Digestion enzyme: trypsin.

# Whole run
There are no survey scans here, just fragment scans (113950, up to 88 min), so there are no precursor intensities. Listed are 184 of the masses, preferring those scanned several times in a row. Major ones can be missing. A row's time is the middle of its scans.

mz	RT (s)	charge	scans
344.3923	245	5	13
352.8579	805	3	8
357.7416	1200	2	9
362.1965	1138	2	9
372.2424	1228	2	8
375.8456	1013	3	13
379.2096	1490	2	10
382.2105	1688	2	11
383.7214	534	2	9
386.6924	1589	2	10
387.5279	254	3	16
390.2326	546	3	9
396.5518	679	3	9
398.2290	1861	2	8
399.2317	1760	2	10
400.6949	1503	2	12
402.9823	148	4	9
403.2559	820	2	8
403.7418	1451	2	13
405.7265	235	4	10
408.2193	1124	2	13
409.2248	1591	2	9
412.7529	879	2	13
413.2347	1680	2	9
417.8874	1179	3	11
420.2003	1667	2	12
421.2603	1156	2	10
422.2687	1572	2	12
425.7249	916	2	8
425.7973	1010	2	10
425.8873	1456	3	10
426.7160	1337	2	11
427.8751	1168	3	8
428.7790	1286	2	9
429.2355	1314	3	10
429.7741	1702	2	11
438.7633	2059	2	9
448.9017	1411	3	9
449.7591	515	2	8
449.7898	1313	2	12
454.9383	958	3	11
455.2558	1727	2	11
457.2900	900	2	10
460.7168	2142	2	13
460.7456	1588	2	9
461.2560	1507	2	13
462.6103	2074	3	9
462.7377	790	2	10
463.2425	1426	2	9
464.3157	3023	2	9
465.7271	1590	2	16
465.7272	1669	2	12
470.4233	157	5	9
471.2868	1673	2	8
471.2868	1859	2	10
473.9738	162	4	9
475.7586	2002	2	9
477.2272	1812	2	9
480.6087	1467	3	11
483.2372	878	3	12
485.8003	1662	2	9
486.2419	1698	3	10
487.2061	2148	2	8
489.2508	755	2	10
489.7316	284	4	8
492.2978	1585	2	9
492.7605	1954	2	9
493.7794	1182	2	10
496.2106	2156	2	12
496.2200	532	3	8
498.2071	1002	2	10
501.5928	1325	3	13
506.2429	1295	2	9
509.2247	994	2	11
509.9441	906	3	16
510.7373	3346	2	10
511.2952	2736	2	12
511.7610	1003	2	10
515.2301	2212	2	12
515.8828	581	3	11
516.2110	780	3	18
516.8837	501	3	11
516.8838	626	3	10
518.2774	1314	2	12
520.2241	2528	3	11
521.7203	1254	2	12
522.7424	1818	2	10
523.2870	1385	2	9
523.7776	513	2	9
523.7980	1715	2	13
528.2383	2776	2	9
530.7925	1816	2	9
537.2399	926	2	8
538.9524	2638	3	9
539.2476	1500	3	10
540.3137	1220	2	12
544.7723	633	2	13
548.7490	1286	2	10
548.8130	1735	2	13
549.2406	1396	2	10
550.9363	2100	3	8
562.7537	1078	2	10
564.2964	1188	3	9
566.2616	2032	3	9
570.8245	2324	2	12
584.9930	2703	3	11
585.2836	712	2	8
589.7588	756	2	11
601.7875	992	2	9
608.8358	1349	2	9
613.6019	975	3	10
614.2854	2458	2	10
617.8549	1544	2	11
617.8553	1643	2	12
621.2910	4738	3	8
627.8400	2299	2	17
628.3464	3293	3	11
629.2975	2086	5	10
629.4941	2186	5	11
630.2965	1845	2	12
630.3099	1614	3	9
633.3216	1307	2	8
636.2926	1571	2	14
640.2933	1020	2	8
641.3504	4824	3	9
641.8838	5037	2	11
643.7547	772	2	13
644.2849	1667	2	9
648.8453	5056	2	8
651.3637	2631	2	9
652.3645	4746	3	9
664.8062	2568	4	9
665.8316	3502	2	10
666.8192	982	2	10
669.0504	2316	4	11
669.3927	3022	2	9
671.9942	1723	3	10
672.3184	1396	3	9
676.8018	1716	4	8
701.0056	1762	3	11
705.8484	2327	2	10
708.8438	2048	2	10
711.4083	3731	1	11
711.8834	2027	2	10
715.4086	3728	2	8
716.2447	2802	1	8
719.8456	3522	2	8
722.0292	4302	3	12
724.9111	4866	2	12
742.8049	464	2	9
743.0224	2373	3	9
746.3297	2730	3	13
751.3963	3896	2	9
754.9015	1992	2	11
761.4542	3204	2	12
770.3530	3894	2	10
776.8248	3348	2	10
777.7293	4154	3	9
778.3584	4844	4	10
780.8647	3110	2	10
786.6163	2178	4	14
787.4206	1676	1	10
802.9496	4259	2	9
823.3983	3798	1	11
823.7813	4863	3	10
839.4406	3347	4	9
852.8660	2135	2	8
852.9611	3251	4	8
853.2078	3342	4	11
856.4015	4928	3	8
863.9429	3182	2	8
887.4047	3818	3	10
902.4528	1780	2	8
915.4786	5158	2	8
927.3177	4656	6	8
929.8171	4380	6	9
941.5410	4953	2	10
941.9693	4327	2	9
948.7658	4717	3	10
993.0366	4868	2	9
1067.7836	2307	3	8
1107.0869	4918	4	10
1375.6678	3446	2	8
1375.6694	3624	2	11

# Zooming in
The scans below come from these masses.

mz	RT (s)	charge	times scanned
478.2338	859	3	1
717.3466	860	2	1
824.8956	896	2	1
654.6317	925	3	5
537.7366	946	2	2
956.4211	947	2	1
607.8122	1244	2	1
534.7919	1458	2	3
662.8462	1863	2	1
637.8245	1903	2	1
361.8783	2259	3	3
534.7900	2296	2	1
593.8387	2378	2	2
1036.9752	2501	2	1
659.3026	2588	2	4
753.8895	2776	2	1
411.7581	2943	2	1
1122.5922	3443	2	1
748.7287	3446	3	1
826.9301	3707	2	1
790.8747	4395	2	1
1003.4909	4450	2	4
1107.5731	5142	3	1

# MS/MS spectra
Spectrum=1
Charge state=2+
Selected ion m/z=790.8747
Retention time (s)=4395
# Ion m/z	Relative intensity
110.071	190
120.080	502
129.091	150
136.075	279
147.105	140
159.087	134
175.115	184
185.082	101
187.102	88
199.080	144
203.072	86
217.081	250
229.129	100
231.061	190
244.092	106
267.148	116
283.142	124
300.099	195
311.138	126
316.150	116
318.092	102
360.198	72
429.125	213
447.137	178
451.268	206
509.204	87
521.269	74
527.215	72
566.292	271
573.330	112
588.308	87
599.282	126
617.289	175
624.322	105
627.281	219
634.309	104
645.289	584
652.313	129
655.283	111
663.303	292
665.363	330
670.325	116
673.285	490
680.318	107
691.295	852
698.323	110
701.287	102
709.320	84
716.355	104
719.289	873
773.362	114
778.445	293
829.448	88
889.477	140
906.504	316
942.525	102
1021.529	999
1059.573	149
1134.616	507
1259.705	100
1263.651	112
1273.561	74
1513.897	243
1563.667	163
Interpreted peaks:
  1021.529 y8
  1134.616 y9
  665.363 y5
  906.504 y7
  778.445 y6
  136.075 immonium Y
  566.292 y4
  429.125 b4-H2O
  451.268 y3
  231.061 b2
  447.137 b4
  889.477 y7-NH3
  1263.651 y10
  318.092 b3
Leading candidate: DDSEIDQLVDYLR
Certainty: 0.99
Runners-up: none close

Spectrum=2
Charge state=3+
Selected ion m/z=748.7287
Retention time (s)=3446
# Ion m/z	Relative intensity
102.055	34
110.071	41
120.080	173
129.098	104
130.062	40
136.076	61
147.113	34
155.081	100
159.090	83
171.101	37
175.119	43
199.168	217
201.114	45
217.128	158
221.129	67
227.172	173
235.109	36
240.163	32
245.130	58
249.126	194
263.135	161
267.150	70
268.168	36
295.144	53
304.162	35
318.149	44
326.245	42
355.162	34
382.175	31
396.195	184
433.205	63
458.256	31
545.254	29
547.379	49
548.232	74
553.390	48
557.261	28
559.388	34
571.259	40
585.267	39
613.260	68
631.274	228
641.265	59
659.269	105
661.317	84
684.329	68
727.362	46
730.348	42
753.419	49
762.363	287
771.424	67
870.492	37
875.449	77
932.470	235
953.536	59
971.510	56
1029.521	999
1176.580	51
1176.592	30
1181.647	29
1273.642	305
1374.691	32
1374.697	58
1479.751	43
Interpreted peaks:
  1029.521 y9
  1273.642 y11
  762.363 y6
  932.470 y8
  120.080 immonium F
  155.081 internal-PG
  661.317 y5
  875.449 y7
  548.232 y4
  771.424 b8
  433.205 y3
  953.536 b10-H2O
  245.130 internal-PF
  753.419 b8-H2O
  175.119 y1
  326.245 b3
  870.492 b9
  268.168 internal-PGI
  304.162 y2
  102.055 immonium E
  1374.691 y12
  1176.592 y10
Leading candidate: IIVATGSEVTPFPGITIDEER
Certainty: 0.99
Runners-up: none close

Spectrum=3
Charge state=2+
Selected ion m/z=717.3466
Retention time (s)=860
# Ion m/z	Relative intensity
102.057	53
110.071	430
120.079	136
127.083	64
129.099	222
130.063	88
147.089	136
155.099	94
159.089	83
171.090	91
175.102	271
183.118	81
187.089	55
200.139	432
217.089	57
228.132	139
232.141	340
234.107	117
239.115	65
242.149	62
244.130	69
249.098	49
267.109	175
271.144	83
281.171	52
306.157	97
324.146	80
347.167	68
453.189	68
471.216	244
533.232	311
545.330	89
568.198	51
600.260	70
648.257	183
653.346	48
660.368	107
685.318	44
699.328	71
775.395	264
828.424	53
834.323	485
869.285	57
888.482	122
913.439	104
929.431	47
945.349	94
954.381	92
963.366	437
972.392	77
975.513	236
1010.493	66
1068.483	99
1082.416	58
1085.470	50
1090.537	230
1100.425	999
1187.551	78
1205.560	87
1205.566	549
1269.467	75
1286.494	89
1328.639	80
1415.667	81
Interpreted peaks:
  1205.566 y10
  200.139 a2
  775.395 y6
  975.513 y8
  1090.537 y9
  228.132 b2
  888.482 y7
  660.368 y5
  1187.551 y10-H2O
Leading candidate: NLDDSIDDEKLR isolated at M+1
Certainty: 0.99
Runners-up: none close

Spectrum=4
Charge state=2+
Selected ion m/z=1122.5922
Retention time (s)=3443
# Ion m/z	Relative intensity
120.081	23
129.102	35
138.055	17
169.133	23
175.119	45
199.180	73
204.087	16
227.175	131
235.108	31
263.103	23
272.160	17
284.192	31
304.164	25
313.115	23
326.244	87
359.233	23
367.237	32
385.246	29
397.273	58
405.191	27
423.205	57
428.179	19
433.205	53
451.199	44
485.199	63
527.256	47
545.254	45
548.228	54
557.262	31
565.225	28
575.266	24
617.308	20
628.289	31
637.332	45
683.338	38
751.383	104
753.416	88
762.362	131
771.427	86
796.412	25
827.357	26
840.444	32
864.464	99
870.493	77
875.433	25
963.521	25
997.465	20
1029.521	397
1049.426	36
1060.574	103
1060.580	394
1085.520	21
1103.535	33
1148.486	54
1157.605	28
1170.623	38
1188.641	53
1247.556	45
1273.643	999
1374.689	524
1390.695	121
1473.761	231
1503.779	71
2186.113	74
The same neutral mass as scan 2, at another charge and at about the same time. Shared peaks include scan 2's y1, y2, y3, y4, y6, y9, y11 and y12.
Interpreted peaks:
  1273.643 y11
  1374.689 y12
  1029.521 y9
  1473.761 y13
  227.175 b2
  762.362 y6
  753.416 b8-H2O
  326.244 b3
  771.427 b8
  870.493 b9
  199.180 a2
  548.228 y4
  433.205 y3
  637.332 y11^2
  175.119 y1
  385.246 internal-IVAT
  304.164 y2
  120.081 immonium F
  272.160 internal-VAT
Leading candidate: IIVATGSEVTPFPGITIDEER
Certainty: 0.99
Runners-up: none close

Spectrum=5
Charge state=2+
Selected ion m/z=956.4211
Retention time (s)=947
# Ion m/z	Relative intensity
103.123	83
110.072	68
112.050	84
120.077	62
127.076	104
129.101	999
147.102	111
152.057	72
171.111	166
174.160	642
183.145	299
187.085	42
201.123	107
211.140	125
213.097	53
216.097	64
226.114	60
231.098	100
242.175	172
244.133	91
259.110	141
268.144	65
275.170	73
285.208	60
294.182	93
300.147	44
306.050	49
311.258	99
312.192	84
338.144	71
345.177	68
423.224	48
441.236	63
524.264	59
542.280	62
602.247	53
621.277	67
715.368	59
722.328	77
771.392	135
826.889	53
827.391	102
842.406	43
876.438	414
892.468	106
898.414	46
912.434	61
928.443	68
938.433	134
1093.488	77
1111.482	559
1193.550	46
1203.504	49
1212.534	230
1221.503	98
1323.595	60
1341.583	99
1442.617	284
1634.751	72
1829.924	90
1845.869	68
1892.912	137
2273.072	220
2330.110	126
Interpreted peaks:
  1111.482 y9
  1442.617 y12
  1212.534 y10
  827.391 y14^2 13C
  231.098 a2
  1341.583 y11
  722.328 y6
  1093.488 y9-H2O
  1634.751 y14-H2O
  621.277 y5
  826.889 y14^2
Leading candidate: EEPITETPYETSEEEK isolated at M+1
Certainty: 0.90
Runners-up: none close

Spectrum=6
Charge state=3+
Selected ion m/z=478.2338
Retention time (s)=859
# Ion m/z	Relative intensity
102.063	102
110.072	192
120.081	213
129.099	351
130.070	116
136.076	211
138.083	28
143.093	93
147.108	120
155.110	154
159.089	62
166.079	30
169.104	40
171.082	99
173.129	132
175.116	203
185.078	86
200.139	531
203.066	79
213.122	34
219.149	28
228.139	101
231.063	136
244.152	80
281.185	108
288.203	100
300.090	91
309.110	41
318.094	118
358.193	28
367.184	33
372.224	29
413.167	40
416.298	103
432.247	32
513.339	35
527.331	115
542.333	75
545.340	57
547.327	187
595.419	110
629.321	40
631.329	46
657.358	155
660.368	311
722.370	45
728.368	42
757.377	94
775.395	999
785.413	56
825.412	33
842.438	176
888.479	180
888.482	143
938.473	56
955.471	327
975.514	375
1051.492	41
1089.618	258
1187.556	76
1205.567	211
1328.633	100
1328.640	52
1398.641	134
Interpreted peaks:
  775.395 y6
  200.139 a2
  975.514 y8
  660.368 y5
  1205.567 y10
  888.479 y7
  231.063 internal-DD
  318.094 internal-DDS
  527.331 y4-H2O
  416.298 y3
  288.203 y2
  757.377 y6-H2O
  203.066 internal-DS
  1187.556 y10-H2O
  545.340 y4
Leading candidate: NLDDSIDDEKLR
Certainty: 0.99
Runners-up: none close

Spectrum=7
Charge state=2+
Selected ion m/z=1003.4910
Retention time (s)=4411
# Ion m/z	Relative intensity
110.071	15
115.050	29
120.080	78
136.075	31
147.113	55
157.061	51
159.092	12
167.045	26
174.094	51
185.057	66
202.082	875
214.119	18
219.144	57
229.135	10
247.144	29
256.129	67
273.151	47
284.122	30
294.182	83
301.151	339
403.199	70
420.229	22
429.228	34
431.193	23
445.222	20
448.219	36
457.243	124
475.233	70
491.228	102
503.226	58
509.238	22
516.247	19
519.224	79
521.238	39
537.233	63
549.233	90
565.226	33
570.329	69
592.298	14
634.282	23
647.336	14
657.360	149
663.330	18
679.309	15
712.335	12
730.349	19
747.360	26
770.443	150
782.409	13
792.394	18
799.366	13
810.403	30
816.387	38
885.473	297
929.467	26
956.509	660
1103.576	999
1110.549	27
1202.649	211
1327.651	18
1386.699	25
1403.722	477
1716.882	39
Interpreted peaks: nothing assigned
Leading candidate: unknown

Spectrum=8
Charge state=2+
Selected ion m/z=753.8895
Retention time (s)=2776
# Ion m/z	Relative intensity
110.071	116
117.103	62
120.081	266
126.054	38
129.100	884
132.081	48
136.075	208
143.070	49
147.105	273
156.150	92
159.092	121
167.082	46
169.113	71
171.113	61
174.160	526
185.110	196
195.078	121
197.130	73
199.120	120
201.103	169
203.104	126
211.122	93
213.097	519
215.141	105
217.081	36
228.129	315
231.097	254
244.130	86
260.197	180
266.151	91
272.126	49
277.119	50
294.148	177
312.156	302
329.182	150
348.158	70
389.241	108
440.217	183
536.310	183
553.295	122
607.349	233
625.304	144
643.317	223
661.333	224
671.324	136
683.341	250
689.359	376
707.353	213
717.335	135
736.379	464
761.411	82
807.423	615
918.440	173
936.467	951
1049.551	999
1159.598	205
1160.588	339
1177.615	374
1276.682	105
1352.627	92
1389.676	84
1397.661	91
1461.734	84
Interpreted peaks:
  1049.551 y9
  936.467 y8
  807.423 y7
  736.379 y6
  689.359 y12^2
  1177.615 y10
  1160.588 y10-NH3
  312.156 b3-H2O
  120.081 immonium F
  231.097 b2
  607.349 y5
  1159.598 y10-H2O
  440.217 b4-H2O
  536.310 y4
  260.197 y2
  918.440 y8-H2O
  329.182 internal-TVQ
  203.104 a2
  553.295 b5-H2O
  389.241 y3
  1276.682 y11
  348.158 internal-EAF
  277.119 internal-FE
  272.126 internal-AEA
Leading candidate: ETVQLEAEAFELK
Certainty: 0.99
Runners-up: none close

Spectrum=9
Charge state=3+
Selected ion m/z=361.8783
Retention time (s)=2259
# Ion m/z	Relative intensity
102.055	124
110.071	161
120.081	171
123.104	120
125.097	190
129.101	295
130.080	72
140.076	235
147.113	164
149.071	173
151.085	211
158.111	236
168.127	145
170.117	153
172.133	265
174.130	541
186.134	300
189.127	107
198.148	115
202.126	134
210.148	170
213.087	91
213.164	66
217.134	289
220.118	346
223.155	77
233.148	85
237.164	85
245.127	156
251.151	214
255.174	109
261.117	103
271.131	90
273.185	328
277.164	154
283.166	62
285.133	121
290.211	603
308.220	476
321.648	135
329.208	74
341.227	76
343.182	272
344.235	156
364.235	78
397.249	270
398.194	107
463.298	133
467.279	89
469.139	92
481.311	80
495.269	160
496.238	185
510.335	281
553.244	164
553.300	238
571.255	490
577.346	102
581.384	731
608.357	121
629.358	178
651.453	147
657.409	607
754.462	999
Interpreted peaks:
  754.462 y6
  657.409 y5
  129.101 y1-H2O
  510.335 y4
  120.081 immonium F
  147.113 y1
  110.071 immonium H
  495.269 internal-PFLH
  102.055 a1
  608.357 internal-PFLHL
  213.087 b2-H2O
  364.235 internal-LHL
  329.208 y5^2
Leading candidate: ETVPFLHLK
Certainty: 0.98
Runners-up: none close

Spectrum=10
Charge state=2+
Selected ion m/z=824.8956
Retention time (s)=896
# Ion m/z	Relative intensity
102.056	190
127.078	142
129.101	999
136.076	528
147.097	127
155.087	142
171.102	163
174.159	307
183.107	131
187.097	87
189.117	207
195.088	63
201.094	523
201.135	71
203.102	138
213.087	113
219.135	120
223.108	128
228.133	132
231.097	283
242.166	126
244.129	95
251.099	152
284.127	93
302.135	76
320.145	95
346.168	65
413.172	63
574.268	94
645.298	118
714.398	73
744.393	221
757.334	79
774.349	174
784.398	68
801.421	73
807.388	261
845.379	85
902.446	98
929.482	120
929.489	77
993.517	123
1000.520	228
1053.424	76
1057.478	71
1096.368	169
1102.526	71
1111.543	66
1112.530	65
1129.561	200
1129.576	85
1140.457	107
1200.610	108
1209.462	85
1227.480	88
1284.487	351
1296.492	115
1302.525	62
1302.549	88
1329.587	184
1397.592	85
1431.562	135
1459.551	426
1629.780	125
Interpreted peaks:
  1000.520 b9
  1129.561 b10
  102.056 immonium E
  228.133 b2
  929.482 b8
  1200.610 b11
  320.145 y3
  302.135 y3-H2O
  801.421 b7
  714.398 b6
  784.398 b7-NH3
  1111.543 b10-H2O
  1112.530 b10-NH3
Leading candidate: NLKPFNSQAEAETEA
Certainty: 0.90
Runners-up: none close

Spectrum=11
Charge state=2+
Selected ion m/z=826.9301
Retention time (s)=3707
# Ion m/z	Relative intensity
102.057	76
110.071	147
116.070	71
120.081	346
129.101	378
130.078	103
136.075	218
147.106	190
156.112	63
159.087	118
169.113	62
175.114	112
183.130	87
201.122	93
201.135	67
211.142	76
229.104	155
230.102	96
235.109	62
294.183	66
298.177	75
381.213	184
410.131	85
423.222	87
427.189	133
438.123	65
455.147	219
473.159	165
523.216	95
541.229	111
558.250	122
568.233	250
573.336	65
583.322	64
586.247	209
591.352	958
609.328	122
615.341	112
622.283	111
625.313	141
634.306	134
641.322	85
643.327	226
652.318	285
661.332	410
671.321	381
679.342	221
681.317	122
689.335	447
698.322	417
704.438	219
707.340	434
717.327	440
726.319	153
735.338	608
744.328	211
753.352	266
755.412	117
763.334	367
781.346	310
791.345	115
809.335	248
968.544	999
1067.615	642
Interpreted peaks:
  968.544 y8
  591.352 y5
  1067.615 y9
  129.101 y1-H2O
  120.081 immonium F
  568.233 b5-H2O
  455.147 b4-H2O
  704.438 y6
  136.075 immonium Y
  586.247 b5
  381.213 y3
  473.159 b4
  558.250 a5
  102.057 a1
  298.177 internal-PLS
  294.183 y2
  573.336 y5-H2O
Leading candidate: EDNNLVYTLPLSFK
Certainty: 0.99
Runners-up: none close

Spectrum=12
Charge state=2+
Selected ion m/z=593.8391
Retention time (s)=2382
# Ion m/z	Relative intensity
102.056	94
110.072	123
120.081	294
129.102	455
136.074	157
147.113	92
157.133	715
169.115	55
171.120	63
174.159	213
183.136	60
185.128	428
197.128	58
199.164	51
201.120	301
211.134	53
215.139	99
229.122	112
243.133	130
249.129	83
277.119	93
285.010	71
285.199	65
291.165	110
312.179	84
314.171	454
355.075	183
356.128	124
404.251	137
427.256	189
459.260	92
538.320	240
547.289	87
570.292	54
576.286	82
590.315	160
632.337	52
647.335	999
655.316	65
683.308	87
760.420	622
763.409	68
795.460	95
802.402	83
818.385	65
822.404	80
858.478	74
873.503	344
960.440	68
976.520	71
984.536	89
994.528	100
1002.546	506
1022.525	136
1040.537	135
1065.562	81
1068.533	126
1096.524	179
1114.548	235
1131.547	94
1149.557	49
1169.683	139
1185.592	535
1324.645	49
Interpreted peaks:
  647.335 y7
  157.133 a2
  760.420 y8
  1002.546 y10
  129.102 y1-H2O
  314.171 b3
  185.128 b2
  873.503 y9
  427.256 b4
  590.315 y6
  404.251 y4
  243.133 internal-IE
  291.165 y3
  215.139 internal-IE-CO
  102.056 immonium E
  147.113 y1
  984.536 y10-H2O
Leading candidate: AIELIGGELGSK
Certainty: 0.99
Runners-up: none close

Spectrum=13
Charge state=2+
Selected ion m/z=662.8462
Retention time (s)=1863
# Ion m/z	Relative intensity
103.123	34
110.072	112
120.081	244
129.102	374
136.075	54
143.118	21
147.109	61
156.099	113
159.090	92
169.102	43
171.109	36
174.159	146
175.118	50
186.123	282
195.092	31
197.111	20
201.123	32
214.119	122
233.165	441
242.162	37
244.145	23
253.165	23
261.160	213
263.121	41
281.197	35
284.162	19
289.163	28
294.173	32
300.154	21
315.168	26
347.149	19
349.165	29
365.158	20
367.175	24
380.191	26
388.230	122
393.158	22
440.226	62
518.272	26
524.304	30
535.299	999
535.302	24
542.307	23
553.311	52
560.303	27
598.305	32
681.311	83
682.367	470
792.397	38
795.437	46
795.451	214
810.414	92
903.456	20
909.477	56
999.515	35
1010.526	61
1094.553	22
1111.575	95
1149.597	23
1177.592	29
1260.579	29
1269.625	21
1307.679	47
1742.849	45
Interpreted peaks:
  186.123 a2
  214.119 b2
  110.072 immonium H
  1111.575 y10
  810.414 y7
  440.226 y4
  1010.526 y9
  909.477 y8
  553.311 y5
  792.397 y7-H2O
  315.168 b3
  1094.553 y10-NH3
Leading candidate: NVTTVEQIVNAH
Certainty: 0.90
Runners-up: none close

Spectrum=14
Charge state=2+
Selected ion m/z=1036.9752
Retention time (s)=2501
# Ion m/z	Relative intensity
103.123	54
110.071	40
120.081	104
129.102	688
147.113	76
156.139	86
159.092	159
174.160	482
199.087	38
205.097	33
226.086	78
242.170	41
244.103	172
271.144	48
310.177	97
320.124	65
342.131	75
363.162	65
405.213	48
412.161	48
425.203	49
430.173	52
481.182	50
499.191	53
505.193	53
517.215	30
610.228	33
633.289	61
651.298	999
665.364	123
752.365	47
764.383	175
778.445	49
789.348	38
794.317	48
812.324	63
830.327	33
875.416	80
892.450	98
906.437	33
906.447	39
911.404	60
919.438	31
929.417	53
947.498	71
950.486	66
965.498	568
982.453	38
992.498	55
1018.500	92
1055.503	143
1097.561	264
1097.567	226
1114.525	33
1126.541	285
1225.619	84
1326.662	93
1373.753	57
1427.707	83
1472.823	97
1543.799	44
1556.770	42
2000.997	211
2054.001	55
Interpreted peaks:
  651.298 y5
  129.102 y1-H2O
  1126.541 y9
  764.383 y6
  159.092 immonium W
  1055.503 y8
  892.450 y7
  310.177 y2
  1326.662 y11
  1225.619 y10
  1427.707 y12
  875.416 y7-NH3
  226.086 b2-H2O
  147.113 y1
  342.131 internal-PED
  633.289 y5-H2O
  505.193 internal-PEDY
  499.191 b4-H2O
  430.173 b3
  425.203 y3
  405.213 internal-YQI
  412.161 b3-H2O
  830.327 b7-H2O
  906.437 y15-H2O^2
Leading candidate: ENWSETTVAYQIPEDYK
Certainty: 0.99
Runners-up: none close

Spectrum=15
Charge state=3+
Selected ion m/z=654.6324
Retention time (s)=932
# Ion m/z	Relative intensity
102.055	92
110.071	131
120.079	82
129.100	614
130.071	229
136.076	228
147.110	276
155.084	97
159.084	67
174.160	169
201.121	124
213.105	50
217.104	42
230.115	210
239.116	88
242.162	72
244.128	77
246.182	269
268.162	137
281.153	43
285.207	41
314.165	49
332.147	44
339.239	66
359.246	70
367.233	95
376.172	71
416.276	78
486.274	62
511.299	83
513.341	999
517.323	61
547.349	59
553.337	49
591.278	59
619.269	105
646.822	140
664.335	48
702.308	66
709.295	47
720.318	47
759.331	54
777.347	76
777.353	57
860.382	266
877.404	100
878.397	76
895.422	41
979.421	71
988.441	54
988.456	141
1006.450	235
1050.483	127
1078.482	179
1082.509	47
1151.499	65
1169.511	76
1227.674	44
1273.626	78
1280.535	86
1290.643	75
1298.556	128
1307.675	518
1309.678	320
Interpreted peaks:
  860.382 y17^2
  777.347 b7
  702.308 b14^2
  759.331 b7-H2O
  720.318 b6
  332.147 b5^2
Leading candidate: KNWM(+15.99)SGGGGGRSPDPDATR
Certainty: 0.35
Runners-up: anything else [0.65]

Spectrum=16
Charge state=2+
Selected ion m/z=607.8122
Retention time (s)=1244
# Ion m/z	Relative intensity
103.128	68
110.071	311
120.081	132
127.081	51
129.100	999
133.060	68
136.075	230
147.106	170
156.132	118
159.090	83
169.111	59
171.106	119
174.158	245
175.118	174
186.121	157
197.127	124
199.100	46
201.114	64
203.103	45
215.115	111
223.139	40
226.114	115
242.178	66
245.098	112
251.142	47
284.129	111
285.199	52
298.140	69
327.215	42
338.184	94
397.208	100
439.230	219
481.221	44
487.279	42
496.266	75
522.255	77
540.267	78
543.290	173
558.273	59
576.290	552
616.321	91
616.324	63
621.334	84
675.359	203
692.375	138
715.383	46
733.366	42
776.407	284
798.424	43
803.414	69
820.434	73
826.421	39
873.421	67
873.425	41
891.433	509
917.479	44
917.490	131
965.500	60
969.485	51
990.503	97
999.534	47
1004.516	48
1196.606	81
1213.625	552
Interpreted peaks:
  576.290 y4
  891.433 y7
  110.071 immonium H
  136.075 immonium Y
  439.230 y3
  675.359 y5
  175.118 y1
  543.290 y9-H2O^2
  197.127 a2
  990.503 y8
  338.184 y2
  540.267 b5
  522.255 b5-H2O
  873.421 y7-H2O
  558.273 y4-H2O
Leading candidate: (-17.03)-QIVDTVHTYR
Certainty: 0.99
Runners-up: none close

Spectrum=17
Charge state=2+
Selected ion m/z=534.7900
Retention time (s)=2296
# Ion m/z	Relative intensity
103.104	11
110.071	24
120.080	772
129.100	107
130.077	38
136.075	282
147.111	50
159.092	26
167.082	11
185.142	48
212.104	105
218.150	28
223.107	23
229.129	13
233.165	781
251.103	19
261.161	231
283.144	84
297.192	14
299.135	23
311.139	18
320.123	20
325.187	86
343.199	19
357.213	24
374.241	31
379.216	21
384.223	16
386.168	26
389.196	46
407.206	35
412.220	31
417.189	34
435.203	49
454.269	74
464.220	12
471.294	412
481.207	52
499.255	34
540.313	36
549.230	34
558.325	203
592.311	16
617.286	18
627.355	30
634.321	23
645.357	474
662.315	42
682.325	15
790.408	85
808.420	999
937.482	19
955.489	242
Interpreted peaks:
  808.420 y7
  233.165 a2
  120.080 immonium F
  645.357 y6
  471.294 y4
  136.075 immonium Y
  955.489 y8
  261.161 b2
  558.325 y5
  212.104 internal-PN
  325.187 internal-PNL
  790.408 y7-H2O
  283.144 internal-FY-CO
  454.269 y4-NH3
  147.111 y1
  540.313 y5-H2O
  412.220 internal-SPNL
  374.241 y3
  386.168 internal-SSPN
  357.213 y3-NH3
  299.135 internal-SPN
  223.107 internal-YS-CO
  251.103 internal-YS
  937.482 y8-H2O
  311.139 internal-FY
Leading candidate: LFYSSPNLK
Certainty: 0.99
Runners-up: none close

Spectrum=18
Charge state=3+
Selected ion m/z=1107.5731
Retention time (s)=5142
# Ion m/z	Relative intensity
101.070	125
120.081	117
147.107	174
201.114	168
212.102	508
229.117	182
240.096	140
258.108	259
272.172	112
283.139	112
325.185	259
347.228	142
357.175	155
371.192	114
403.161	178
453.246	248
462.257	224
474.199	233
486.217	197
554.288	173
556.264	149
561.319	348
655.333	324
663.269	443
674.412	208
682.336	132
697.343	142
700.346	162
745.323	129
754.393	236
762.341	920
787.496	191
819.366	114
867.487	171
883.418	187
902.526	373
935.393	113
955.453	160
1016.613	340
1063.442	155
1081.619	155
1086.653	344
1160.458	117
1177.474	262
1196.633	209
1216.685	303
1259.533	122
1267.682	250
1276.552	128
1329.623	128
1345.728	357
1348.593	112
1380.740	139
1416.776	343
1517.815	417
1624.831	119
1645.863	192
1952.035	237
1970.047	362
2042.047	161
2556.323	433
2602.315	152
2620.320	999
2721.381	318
Interpreted peaks:
  655.333 y5
  1267.682 y11
  754.393 y6
  1196.633 y10
  486.217 b4
  229.117 b2
  867.487 y7
  700.346 b6
  1081.619 y9
  357.175 b3
  2602.315 y22-NH3
  556.264 y4
  1380.740 y12
  682.336 b6-H2O
  101.070 immonium Q
  1624.831 y14
  272.172 y2
Leading candidate: VEQELTPEVLQEWLDELADTLLVVHM(+15.99)PR isolated at M+2
Certainty: 0.90
Runners-up: VEQELTPEVLQ(+0.98)EWLDELADTLLVVHM(+15.99)PR isolated at M+1 [0.10]
Deamidation and a 13C precursor both add about 1 Da.

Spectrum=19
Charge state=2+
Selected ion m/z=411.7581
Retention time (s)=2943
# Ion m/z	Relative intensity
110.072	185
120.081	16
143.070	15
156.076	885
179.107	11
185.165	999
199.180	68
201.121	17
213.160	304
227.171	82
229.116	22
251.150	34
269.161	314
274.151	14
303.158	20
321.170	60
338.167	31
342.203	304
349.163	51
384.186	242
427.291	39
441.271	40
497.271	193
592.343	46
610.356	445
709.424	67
Interpreted peaks:
  185.165 a2
  156.076 y1
  610.356 y5
  269.161 y2
  213.160 b2
  342.203 internal-LLD
  384.186 y3
  497.271 y4
  110.072 immonium H
  709.424 y6
  592.343 y5-H2O
  441.271 internal-VLLD
  251.150 y2-H2O
Leading candidate: LVLLDLH
Certainty: 0.99
Runners-up: none close

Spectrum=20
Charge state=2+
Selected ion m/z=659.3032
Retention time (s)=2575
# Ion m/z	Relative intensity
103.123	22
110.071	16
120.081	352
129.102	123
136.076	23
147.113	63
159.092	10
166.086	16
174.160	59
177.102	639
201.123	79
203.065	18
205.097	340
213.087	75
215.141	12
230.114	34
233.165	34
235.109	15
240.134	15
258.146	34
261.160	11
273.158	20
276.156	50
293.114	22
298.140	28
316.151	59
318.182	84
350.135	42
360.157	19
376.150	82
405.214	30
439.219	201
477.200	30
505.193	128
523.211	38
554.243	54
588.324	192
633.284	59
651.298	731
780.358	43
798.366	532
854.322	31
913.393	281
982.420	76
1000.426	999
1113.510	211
Interpreted peaks:
  1000.426 y8
  651.298 y5
  177.102 a2
  798.366 y6
  120.081 immonium F
  205.097 b2
  913.393 y7
  1113.510 y9
  439.219 y3
  505.193 internal-PDYE
  129.102 y1-H2O
  318.182 b3
  376.150 internal-PDY
  201.123 internal-IS
  982.420 y8-H2O
  213.087 internal-PD
  147.113 y1
  633.284 y5-H2O
  316.151 internal-ISD
  554.243 y4
  276.156 y2
  780.358 y6-H2O
  350.135 internal-SDF
  258.146 y2-H2O
  233.165 internal-FI-CO
  405.214 b4
  298.140 internal-ISD-H2O
  136.076 immonium Y
  293.114 internal-YE
  360.157 internal-DFP
  203.065 internal-SD
  261.160 internal-FI
Leading candidate: GFISDFPDYEK
Certainty: 0.99
Runners-up: none close

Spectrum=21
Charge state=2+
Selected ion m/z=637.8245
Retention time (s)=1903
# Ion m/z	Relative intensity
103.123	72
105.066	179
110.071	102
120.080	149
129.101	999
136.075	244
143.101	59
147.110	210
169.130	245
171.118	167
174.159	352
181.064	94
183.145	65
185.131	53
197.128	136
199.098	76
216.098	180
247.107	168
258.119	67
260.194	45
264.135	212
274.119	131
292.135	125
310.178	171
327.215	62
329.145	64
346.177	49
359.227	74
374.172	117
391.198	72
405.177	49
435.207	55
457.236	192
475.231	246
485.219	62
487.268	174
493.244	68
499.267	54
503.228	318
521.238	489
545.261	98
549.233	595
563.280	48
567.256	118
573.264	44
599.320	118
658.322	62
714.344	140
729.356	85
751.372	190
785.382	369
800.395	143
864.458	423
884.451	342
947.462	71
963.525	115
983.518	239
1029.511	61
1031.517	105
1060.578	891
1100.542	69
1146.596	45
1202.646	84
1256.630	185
Interpreted peaks:
  129.101 y1-H2O
  785.382 y7
  884.451 y8
  136.075 immonium Y
  983.518 y9
  264.135 a2
  147.110 y1
  457.236 y3
  310.178 y2
  120.080 immonium F
  800.395 b8-H2O
  714.344 y6
  274.119 b2-H2O
  292.135 b2
  599.320 y5
  374.172 b3-NH3
  729.356 b7-H2O
  391.198 b3
  947.462 b9-H2O
  329.145 internal-ADAA
  658.322 b6-H2O
  405.177 internal-DAAF
  1146.596 y10
Leading candidate: QYVVADAAFYK
Certainty: 0.99
Runners-up: none close

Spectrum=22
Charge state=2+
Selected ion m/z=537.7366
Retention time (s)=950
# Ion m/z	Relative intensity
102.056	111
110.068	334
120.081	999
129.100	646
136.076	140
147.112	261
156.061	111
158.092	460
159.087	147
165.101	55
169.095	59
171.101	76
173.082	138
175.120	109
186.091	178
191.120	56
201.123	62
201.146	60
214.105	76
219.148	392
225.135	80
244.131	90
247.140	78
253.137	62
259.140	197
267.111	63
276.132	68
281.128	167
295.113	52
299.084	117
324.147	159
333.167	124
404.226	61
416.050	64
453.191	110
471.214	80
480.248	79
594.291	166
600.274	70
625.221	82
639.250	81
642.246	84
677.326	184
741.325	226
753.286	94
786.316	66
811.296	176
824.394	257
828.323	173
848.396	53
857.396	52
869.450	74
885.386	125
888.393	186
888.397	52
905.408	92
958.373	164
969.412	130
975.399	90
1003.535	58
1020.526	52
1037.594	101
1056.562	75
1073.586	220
Interpreted peaks:
  120.081 immonium F
  219.148 a2
  811.296 y7-NH3
  828.323 y7
  958.373 y8-NH3
  885.386 b7
  102.056 immonium E
  975.399 y8
  642.246 y6
  625.221 y6-NH3
  471.214 internal-FWH
  247.140 b2
  857.396 a7
Leading candidate: VFWHEGENG
Certainty: 0.70
Runners-up: anything else [0.30]

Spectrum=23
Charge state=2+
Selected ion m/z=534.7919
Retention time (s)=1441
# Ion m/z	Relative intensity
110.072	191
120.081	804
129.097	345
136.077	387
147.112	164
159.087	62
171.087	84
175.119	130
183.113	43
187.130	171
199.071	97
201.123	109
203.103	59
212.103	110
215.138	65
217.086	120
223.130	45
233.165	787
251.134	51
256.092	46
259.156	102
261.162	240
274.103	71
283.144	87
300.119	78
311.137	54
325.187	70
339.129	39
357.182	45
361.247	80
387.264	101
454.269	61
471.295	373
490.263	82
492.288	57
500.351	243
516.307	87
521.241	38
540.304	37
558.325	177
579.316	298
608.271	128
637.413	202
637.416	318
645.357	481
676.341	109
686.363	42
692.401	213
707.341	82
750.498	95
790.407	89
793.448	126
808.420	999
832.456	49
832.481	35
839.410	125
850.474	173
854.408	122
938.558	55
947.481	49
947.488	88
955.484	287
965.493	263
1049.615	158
Same precursor as scan 17, but 14 min earlier. Shared peaks include scan 17's b2, y1, y4, y5, y6, y7 and y8.
Interpreted peaks:
  808.420 y7
  120.081 immonium F
  233.165 a2
  645.357 y6
  136.077 immonium Y
  471.295 y4
  955.484 y8
  261.162 b2
  558.325 y5
  147.112 y1
  212.103 internal-PN
  790.407 y7-H2O
  283.144 internal-FY-CO
  325.187 internal-PNL
  454.269 y4-NH3
  311.137 internal-FY
  540.304 y5-H2O
Leading candidate: LFYSSPNLK
Certainty: 0.99
Runners-up: none close

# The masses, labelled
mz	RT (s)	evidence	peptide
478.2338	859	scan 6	NLDDSIDDEKLR
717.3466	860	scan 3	NLDDSIDDEKLR isolated at M+1
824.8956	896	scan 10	NLKPFNSQAEAETEA
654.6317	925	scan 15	KNWM(+15.99)SGGGGGRSPDPDATR (only a guess)
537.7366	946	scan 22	VFWHEGENG (uncertain)
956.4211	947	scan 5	EEPITETPYETSEEEK isolated at M+1
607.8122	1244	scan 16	(-17.03)-QIVDTVHTYR
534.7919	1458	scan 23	LFYSSPNLK
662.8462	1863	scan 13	NVTTVEQIVNAH
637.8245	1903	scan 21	QYVVADAAFYK
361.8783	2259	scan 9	ETVPFLHLK
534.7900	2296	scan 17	LFYSSPNLK
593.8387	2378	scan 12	AIELIGGELGSK
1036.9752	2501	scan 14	ENWSETTVAYQIPEDYK
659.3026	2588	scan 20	GFISDFPDYEK
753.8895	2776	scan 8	ETVQLEAEAFELK
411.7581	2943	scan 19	LVLLDLH
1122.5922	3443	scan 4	IIVATGSEVTPFPGITIDEER
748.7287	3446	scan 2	IIVATGSEVTPFPGITIDEER
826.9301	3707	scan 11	EDNNLVYTLPLSFK
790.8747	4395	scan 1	DDSEIDQLVDYLR
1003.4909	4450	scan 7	not assigned
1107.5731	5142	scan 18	VEQELTPEVLQEWLDELADTLLVVHM(+15.99)PR isolated at M+2